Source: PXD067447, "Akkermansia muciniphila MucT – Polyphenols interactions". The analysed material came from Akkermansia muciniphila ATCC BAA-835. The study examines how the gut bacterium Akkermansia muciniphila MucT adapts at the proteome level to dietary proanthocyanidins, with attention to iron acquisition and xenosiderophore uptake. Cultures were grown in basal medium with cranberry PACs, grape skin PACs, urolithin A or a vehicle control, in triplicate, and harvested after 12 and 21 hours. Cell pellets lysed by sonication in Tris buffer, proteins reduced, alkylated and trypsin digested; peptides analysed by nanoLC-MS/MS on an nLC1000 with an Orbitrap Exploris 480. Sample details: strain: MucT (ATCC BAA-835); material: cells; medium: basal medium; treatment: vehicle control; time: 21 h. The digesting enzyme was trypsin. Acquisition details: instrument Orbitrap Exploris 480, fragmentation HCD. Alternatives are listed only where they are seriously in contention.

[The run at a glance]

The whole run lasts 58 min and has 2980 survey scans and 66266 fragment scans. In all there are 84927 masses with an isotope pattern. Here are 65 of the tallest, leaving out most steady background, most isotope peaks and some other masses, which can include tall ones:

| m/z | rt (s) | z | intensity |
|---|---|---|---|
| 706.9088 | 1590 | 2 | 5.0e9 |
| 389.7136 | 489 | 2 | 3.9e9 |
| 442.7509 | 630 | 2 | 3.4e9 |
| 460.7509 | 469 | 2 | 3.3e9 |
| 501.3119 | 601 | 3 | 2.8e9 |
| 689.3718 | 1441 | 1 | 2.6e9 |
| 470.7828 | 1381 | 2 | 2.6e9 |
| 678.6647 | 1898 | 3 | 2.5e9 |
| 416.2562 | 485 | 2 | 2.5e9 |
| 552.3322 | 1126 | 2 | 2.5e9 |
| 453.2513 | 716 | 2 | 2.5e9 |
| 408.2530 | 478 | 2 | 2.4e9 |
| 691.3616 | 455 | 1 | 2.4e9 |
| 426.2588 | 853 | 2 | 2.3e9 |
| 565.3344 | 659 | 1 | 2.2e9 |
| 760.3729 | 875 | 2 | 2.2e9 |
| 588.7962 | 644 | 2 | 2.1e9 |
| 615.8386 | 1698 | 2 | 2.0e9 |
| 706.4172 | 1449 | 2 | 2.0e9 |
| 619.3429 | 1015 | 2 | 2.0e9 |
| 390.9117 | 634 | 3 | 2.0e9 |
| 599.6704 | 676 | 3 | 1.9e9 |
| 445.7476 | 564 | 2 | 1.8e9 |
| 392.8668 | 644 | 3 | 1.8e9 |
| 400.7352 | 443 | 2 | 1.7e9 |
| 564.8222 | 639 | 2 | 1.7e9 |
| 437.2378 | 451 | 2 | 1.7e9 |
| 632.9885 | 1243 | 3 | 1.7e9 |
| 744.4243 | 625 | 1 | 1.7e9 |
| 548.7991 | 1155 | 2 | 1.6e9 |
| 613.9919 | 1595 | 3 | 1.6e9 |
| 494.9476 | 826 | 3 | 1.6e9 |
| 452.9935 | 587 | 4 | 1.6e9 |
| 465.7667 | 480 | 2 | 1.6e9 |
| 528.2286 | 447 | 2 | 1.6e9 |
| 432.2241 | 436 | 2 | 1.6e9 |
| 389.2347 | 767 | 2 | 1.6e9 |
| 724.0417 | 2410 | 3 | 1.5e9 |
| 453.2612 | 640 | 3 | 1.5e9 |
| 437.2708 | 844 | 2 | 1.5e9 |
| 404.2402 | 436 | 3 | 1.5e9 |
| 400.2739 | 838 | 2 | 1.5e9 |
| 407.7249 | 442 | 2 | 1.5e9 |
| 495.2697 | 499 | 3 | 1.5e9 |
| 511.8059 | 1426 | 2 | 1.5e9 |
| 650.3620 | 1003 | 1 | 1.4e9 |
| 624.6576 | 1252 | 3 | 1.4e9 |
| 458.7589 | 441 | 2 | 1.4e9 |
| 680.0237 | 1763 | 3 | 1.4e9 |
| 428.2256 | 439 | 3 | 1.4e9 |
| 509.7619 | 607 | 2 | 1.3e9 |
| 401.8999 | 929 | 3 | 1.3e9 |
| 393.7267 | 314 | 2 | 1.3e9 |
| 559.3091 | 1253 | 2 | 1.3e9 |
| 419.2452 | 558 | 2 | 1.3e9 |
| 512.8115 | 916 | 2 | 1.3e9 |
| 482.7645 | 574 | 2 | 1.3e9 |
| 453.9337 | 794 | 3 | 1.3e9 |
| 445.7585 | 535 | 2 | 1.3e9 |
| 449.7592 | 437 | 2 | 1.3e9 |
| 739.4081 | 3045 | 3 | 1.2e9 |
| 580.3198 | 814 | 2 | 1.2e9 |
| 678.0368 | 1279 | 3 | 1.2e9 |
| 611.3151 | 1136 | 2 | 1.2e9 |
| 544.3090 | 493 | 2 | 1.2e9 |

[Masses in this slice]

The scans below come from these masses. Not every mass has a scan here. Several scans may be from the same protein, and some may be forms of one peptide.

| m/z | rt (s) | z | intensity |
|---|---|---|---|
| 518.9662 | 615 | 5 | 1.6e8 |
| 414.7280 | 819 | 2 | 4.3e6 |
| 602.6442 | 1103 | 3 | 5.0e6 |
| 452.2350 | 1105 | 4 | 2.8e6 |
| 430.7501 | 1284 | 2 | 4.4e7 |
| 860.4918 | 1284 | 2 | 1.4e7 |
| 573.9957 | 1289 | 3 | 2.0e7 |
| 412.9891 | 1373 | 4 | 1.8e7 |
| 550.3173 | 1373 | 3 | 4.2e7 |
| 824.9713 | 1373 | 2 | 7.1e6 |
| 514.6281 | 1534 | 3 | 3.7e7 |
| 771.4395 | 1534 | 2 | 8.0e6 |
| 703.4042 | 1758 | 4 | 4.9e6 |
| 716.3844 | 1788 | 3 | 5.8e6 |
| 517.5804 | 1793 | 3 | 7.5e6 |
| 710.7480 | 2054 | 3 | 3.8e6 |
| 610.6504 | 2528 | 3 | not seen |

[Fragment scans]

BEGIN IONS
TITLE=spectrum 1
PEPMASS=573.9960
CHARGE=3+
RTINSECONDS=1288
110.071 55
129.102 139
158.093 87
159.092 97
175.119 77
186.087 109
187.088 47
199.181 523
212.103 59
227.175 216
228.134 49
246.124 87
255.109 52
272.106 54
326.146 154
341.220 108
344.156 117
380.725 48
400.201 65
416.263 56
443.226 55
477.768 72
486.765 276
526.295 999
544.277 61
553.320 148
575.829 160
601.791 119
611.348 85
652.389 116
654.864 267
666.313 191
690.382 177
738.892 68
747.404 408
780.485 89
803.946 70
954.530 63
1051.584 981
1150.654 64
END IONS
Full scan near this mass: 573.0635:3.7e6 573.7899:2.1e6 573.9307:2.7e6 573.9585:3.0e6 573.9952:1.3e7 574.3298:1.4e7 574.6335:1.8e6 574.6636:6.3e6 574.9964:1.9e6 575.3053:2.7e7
Assigned peaks:
- 110.071: imm. H
- 158.093: y1-NH3
- 175.119: y1
- 186.087: internal NA
- 199.181: a2
- 227.175: b2
- 228.134: internal LN
- 272.106: internal PC[Propionamide]
- 341.220: b3
- 344.156: internal NASA
- 400.201: internal PC[Propionamide]K
- 416.263: y4
- 477.768: y8++
- 526.295: y9++
- 553.320: y5
- 575.829: y10++
- 611.348: y11++
- 652.389: y6
- 654.864: y12++
- 690.382: y13++
- 738.892: y14-NH3++
- 747.404: y14++
- 780.485: y7
- 803.946: y15++
- 954.530: y8
- 1051.584: y9
- 1150.654: y10
Assignment: LLNASAVPC[Propionamide]KVHLGAR
How sure: 90%
Protein: Tubulin/FtsZ GTPase (Amuc_0152, B2ULV2)

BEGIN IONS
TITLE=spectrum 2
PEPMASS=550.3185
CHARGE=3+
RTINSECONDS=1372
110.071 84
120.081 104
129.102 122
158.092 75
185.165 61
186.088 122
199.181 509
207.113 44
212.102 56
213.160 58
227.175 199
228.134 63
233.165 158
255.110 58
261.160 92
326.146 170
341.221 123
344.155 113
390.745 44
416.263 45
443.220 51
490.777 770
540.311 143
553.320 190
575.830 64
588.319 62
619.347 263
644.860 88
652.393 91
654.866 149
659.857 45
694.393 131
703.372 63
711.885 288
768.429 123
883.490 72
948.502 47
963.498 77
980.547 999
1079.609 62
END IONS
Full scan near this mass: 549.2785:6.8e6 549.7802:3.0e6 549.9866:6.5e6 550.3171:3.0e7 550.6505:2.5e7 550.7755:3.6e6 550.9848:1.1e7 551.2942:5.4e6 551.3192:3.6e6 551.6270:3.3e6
Compared with scan 1, the neutral mass is about 71.03 Da lighter. The peaks in common include scan 1's b2, b3, y4, y5 and y6. Moved by the same mass, divided by the ion's charge: scan 1's y8 to 883.490, y9 to 980.547, y9++ to 490.777, y10 to 1079.609, y10++ to 540.311.
Assigned peaks:
- 110.071: imm. H
- 158.092: y1-NH3
- 186.088: internal NA
- 199.181: a2
- 227.175: b2
- 228.134: internal LN
- 341.221: b3
- 344.155: internal NASA
- 390.745: y7++
- 416.263: y4
- 490.777: y9++
- 540.311: y10++
- 553.320: y5
- 575.830: y11++
- 619.347: y12++
- 652.393: y6
- 654.866: y13++
- 703.372: y14-NH3++
- 711.885: y14++
- 768.429: y15++
- 883.490: y8
- 980.547: y9
- 1079.609: y10
Assignment: LLNASAVPCKVHLGAR
How sure: 99%
Protein: Tubulin/FtsZ GTPase (Amuc_0152, B2ULV2)

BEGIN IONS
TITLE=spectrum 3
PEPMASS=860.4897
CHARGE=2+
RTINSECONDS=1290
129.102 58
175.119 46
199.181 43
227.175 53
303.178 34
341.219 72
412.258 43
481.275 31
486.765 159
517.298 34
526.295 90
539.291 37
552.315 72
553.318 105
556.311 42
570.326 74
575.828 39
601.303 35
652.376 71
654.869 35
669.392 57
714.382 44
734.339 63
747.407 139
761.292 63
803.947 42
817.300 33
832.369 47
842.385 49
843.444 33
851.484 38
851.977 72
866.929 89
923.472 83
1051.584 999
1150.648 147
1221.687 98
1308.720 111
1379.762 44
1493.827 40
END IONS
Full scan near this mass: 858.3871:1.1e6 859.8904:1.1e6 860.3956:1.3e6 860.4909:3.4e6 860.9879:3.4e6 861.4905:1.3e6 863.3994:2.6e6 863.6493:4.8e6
The same neutral mass as scan 1, in a different charge state and at about the same time. Shared peaks include scan 1's y5, y9, y9++, y10, y10++, y12++, y14++ and y15++.
Assigned peaks:
- 175.119: y1
- 199.181: a2
- 227.175: b2
- 303.178: y3
- 341.219: b3
- 412.258: b4
- 481.275: b5-H2O
- 526.295: y9++
- 552.315: b6-H2O
- 553.318: y5
- 570.326: b6
- 575.828: y10++
- 654.869: y12++
- 669.392: b7
- 747.407: y14++
- 803.947: y15++
- 851.484: precursor-H2O++
- 851.977: precursor-NH3++
- 923.472: b9-NH3
- 1051.584: y9
- 1150.648: y10
- 1221.687: y11
- 1308.720: y12
- 1379.762: y13
Assignment: LLNASAVPC[Propionamide]KVHLGAR
How sure: 70%
Protein: Tubulin/FtsZ GTPase (Amuc_0152, B2ULV2), if the peptide is right

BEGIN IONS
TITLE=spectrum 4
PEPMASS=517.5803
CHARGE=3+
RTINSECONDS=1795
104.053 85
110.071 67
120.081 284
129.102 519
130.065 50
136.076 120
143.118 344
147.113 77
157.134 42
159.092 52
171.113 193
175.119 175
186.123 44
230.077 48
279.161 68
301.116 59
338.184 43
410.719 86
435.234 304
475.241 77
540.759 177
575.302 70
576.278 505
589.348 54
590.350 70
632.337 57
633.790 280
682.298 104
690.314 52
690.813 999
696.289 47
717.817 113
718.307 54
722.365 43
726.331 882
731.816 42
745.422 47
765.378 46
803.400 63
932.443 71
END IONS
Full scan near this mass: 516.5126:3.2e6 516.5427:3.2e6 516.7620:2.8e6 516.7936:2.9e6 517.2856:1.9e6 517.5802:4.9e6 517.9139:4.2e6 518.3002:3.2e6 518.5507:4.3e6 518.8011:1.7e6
Assigned peaks:
- 104.053: imm. M
- 143.118: a2
- 171.113: b2
- 175.119: y1
- 230.077: internal ND
- 301.116: internal AND
- 410.719: y7++
- 475.241: y8++
- 540.759: y9++
- 576.278: y10++
- 633.790: y11++
- 682.298: y12-NH3++
- 690.314: y6-NH3
- 690.813: y12++
- 717.817: y13-NH3++
- 726.331: y13++
- 803.400: y7-NH3
- 932.443: y8-NH3
Assignment: VANDAMELARMCAR
How sure: 99%
Protein: Ribosomal silencing factor RsfS (rsfS, B2UMY0)

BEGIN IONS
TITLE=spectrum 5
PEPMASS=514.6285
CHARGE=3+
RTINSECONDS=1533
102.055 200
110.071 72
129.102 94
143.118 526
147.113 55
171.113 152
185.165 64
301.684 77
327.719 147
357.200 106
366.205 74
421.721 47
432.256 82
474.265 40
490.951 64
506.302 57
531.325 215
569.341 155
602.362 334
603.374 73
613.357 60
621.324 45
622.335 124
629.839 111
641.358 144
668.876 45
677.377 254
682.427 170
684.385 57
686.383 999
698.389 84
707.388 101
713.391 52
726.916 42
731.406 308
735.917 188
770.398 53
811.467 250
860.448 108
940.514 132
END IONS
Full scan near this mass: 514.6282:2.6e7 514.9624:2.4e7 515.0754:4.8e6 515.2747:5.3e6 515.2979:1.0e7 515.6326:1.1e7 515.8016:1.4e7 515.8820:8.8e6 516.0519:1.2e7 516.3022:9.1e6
Assigned peaks:
- 102.055: imm. E
- 129.102: y1-H2O
- 143.118: a2
- 147.113: y1
- 171.113: b2
- 301.684: y5++
- 357.200: y6-H2O++
- 366.205: y6++
- 421.721: y7-H2O++
- 432.256: y3
- 490.951: y12+++
- 531.325: y4
- 569.341: b5
- 602.362: y5
- 621.324: y10-NH3++
- 629.839: y10++
- 677.377: y11-H2O++
- 682.427: b6
- 686.383: y11++
- 698.389: b12++
- 713.391: y6-H2O
- 726.916: y12-H2O++
- 731.406: y6
- 735.917: y12++
- 811.467: b7
- 860.448: y7
- 940.514: b8
Assignment: AVIRELEEAVREK
How sure: 99%
Protein: Ribosomal silencing factor RsfS (rsfS, B2UMY0)

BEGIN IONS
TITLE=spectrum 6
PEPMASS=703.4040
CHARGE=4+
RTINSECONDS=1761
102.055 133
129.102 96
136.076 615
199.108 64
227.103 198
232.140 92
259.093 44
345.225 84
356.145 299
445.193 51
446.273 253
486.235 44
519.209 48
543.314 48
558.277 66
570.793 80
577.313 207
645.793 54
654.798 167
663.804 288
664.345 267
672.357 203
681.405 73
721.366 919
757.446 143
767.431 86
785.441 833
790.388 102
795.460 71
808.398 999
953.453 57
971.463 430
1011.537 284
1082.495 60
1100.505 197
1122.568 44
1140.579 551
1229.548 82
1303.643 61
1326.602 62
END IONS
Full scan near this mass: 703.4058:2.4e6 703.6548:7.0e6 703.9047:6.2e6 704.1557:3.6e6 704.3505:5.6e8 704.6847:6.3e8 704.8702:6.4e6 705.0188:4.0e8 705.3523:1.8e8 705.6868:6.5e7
Assigned peaks:
- 102.055: imm. E
- 681.405: y12++
- 795.460: y14++
Assignment: VRPLILDGEDLDLPPALRKRKPDPS
How sure: 60%
Protein: Tubulin/FtsZ GTPase (Amuc_0152, B2ULV2), if the peptide is right
Likely co-fragmented peptide: KVSVEELPEEYSGSMTLGR, 3+, precursor 704.35. Ions: y2 232.140, y3 345.225, y4 446.273, b5 543.314, y5 577.313, y6 664.345, b6 672.357, y7 721.366, b7 785.441, y8 808.398, y9 971.463, b9 1011.537, y10 1100.505, b10 1140.579, y11 1229.548, b11 1303.643, y12 1326.602

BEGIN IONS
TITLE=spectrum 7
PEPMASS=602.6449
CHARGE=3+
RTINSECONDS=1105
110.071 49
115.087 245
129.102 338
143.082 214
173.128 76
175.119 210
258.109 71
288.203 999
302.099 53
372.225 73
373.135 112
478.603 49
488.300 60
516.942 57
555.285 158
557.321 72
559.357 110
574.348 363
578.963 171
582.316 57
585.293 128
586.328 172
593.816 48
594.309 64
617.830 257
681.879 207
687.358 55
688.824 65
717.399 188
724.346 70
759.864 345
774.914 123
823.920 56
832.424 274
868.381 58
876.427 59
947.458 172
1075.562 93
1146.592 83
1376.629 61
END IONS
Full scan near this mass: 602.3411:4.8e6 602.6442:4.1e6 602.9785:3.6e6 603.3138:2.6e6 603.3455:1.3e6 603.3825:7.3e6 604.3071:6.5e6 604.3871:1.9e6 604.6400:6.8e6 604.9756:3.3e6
Assigned peaks:
- 115.087: a2
- 143.082: b2
- 175.119: y1
- 258.109: b3
- 288.203: y2
- 302.099: internal ADD
- 373.135: b4
- 516.942: y13+++
- 555.285: y14+++
- 578.963: y15+++
- 582.316: y9++
- 617.830: y10++
- 681.879: y11++
- 717.399: y12++
- 759.864: b14++
- 774.914: y13++
- 832.424: y14++
- 868.381: b9-H2O
- 1146.592: y9-NH3
Assignment: AADDAKAENVRVYDLR
How sure: 99%
Protein: Ribosomal silencing factor RsfS (rsfS, B2UMY0)

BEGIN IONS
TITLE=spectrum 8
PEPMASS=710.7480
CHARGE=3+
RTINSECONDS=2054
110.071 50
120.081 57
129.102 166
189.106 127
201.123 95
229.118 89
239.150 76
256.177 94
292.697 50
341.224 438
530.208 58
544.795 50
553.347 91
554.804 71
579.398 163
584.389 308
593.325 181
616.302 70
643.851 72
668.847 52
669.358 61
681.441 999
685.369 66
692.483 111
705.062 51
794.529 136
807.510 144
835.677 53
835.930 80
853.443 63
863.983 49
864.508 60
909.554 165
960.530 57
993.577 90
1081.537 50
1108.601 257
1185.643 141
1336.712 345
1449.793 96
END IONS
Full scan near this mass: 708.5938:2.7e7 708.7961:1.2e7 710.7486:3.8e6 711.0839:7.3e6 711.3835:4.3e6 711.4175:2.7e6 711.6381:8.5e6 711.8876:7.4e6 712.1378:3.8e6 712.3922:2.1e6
Assigned peaks:
- 120.081: b2-NH3++
- 129.102: y1-H2O
- 201.123: internal LD-CO
- 229.118: internal LD
- 239.150: b2-NH3
- 256.177: b2
- 292.697: y5++
- 341.224: y6++
- 554.804: b10++
- 579.398: b5
- 584.389: y5
- 681.441: y6
- 692.483: b6
- 794.529: y7
- 807.510: b7
- 909.554: y8
- 993.577: b9
- 1108.601: b10
- 1336.712: b12
- 1449.793: b13
Assignment: VRPLILDGEDLDLPPALRK
How sure: 99%
Protein: Tubulin/FtsZ GTPase (Amuc_0152, B2ULV2)

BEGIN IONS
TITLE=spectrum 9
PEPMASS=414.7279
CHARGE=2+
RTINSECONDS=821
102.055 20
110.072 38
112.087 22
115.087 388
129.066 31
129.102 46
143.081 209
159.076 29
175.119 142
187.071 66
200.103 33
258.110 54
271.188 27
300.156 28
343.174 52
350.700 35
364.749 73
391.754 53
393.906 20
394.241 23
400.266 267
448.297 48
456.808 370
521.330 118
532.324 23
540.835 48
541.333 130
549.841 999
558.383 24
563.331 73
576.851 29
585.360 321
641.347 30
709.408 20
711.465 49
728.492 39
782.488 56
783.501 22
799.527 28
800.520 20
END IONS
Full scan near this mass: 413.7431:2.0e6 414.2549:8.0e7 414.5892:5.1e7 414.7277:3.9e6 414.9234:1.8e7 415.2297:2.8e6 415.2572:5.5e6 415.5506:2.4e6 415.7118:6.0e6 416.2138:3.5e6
Assigned peaks:
- 110.072: imm. H
- 112.087: imm. R-NH3
- 129.066: b2
- 175.119: y1
- 350.700: y6++
- 563.331: y5
Assignment: AGHGLFAR
How sure: 90%
Protein: Tubulin/FtsZ GTPase (Amuc_0152, B2ULV2)
Likely co-fragmented peptide: AAGEIAGLKVRR, 3+, precursor 414.25. Ions: b2 143.081, b3 200.103, y4 558.383, y6 728.492, y7 799.527

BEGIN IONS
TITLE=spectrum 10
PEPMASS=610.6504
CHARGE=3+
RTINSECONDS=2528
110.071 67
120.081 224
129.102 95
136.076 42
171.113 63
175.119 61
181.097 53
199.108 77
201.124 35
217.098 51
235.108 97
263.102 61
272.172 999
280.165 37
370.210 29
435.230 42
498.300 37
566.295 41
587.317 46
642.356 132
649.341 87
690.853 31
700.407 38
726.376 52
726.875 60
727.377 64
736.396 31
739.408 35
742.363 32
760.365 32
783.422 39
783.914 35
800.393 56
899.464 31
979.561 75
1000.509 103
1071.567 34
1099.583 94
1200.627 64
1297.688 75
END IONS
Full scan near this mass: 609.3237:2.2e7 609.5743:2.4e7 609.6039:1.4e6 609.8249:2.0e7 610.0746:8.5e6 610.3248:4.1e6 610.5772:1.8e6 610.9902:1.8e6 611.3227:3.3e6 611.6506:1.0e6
Assigned peaks: none made
Assignment: no peptide assigned

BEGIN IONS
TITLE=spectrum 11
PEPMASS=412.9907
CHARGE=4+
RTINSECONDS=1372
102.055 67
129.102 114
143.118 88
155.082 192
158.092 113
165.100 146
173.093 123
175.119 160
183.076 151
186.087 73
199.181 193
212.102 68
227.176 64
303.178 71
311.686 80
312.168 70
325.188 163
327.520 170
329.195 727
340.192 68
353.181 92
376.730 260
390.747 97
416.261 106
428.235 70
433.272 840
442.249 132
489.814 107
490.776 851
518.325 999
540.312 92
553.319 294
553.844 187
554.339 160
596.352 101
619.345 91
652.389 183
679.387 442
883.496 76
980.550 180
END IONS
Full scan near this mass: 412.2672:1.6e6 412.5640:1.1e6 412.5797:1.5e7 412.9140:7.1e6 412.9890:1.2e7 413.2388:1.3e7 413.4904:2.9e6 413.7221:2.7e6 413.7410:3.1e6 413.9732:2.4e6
Same neutral mass as scan 2, in a different charge state and at about the same time. Recurring here: that scan's y5, y6, y7++, y8, y9, y9++, y10++ and y12++.
Assigned peaks:
- 158.092: y1-NH3
- 175.119: y1
- 199.181: a2
- 227.176: b2
- 303.178: y3
- 327.520: y9+++
- 390.747: y7++
- 416.261: y4
- 428.235: internal VPCK
- 442.249: y8++
- 490.776: y9++
- 540.312: y10++
- 553.319: y5
- 619.345: y12++
- 652.389: y6
- 883.496: y8
- 980.550: y9
Assignment: LLNASAVPCKVHLGAR
How sure: 99%
Protein: Tubulin/FtsZ GTPase (Amuc_0152, B2ULV2)

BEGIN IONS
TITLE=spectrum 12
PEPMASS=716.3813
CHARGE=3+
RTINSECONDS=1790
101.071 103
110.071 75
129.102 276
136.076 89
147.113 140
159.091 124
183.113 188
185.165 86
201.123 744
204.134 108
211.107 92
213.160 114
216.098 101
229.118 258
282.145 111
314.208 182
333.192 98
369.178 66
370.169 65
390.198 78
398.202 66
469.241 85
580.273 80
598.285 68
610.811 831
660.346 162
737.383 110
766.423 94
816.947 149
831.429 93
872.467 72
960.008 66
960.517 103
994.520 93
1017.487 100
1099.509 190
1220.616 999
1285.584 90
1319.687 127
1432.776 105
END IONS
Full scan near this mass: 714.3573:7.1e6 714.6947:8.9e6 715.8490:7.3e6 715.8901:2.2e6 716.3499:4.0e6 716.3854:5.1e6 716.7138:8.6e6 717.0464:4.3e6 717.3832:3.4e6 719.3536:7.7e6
Assigned peaks:
- 101.071: imm. Q
- 129.102: y1-H2O
- 147.113: y1
- 185.165: internal VL-CO
- 201.123: a2
- 204.134: y2
- 211.107: b2-H2O
- 213.160: internal VL
- 216.098: internal SQ
- 229.118: b2
- 282.145: b3-H2O
- 314.208: internal TVL
- 369.178: b4-H2O
- 390.198: y4
- 598.285: b6-H2O
- 610.811: y11++
- 660.346: y12++
- 737.383: y7
- 766.423: y14++
- 816.947: y15++
- 872.467: y16-NH3++
- 960.008: y18++
- 960.517: y18++ isotope
- 994.520: y9
- 1220.616: y11
- 1319.687: y12
- 1432.776: y13
Assignment: EVASQTVLVPEEKSFLGEGK
How sure: 99%
Protein: Tubulin/FtsZ GTPase (Amuc_0152, B2ULV2)

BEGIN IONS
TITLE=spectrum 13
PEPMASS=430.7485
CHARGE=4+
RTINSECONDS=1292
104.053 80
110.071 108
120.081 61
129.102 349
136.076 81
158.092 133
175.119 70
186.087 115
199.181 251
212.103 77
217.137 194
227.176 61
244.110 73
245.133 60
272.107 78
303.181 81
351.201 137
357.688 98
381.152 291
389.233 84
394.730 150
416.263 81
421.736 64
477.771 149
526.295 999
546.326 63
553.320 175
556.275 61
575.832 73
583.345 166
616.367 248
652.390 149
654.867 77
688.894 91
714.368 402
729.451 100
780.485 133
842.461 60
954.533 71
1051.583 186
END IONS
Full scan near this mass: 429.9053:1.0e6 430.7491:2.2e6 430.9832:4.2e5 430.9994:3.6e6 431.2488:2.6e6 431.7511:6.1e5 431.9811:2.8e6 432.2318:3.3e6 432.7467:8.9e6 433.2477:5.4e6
Same neutral mass as scan 1, in a different charge state and at about the same time. The peaks in common include that scan's y6, y7, y8, y8++, y9, y9++, y10++ and y12++.
Assigned peaks:
- 110.071: imm. H
- 158.092: y1-NH3
- 175.119: y1
- 186.087: internal NA
- 199.181: a2
- 227.176: b2
- 244.110: internal PC[Propionamide]-CO
- 272.107: internal PC[Propionamide]
- 303.181: y3
- 351.201: y9+++
- 416.263: y4
- 477.771: y8++
- 526.295: y9++
- 553.320: y5
- 575.832: y10++
- 652.390: y6
- 654.867: y12++
- 780.485: y7
- 954.533: y8
- 1051.583: y9
Assignment: LLNASAVPC[Propionamide]KVHLGAR
How sure: 90%
Protein: Tubulin/FtsZ GTPase (Amuc_0152, B2ULV2)

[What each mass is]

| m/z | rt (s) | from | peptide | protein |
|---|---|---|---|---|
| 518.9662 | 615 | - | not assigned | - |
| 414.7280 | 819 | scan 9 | AGHGLFAR | Tubulin/FtsZ GTPase (B2ULV2) |
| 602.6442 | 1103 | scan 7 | AADDAKAENVRVYDLR | rsfS |
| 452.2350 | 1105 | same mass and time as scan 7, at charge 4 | AADDAKAENVRVYDLR | rsfS |
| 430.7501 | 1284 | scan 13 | LLNASAVPC[Propionamide]KVHLGAR | Tubulin/FtsZ GTPase (B2ULV2) |
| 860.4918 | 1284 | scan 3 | LLNASAVPC[Propionamide]KVHLGAR (uncertain) | Tubulin/FtsZ GTPase (B2ULV2), if the peptide is right |
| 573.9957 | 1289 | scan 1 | LLNASAVPC[Propionamide]KVHLGAR | Tubulin/FtsZ GTPase (B2ULV2) |
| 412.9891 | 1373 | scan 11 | LLNASAVPCKVHLGAR | Tubulin/FtsZ GTPase (B2ULV2) |
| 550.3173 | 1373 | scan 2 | LLNASAVPCKVHLGAR | Tubulin/FtsZ GTPase (B2ULV2) |
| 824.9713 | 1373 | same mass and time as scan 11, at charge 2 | LLNASAVPCKVHLGAR | Tubulin/FtsZ GTPase (B2ULV2) |
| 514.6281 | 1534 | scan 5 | AVIRELEEAVREK | rsfS |
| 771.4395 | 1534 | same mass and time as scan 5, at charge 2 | AVIRELEEAVREK | rsfS |
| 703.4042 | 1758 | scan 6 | VRPLILDGEDLDLPPALRKRKPDPS (uncertain) | Tubulin/FtsZ GTPase (B2ULV2), if the peptide is right |
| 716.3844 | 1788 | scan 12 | EVASQTVLVPEEKSFLGEGK | Tubulin/FtsZ GTPase (B2ULV2) |
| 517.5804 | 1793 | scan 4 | VANDAMELARMCAR | rsfS |
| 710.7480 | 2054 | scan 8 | VRPLILDGEDLDLPPALRK | Tubulin/FtsZ GTPase (B2ULV2) |
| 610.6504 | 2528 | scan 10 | not assigned | - |

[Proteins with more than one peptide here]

- Scans 1, 2, 8, 9, 11, 12 and 13: 4 peptides of Tubulin/FtsZ GTPase (Amuc_0152, B2ULV2). These scans cover residues 51-66, 335-354 and 453-479 of its 485 residues. Scans 3 and 6 may belong here too.
- Scans 4, 5 and 7: 3 peptides of Ribosomal silencing factor RsfS (rsfS, B2UMY0). These scans cover residues 2-31 and 53-65 of its 116 residues.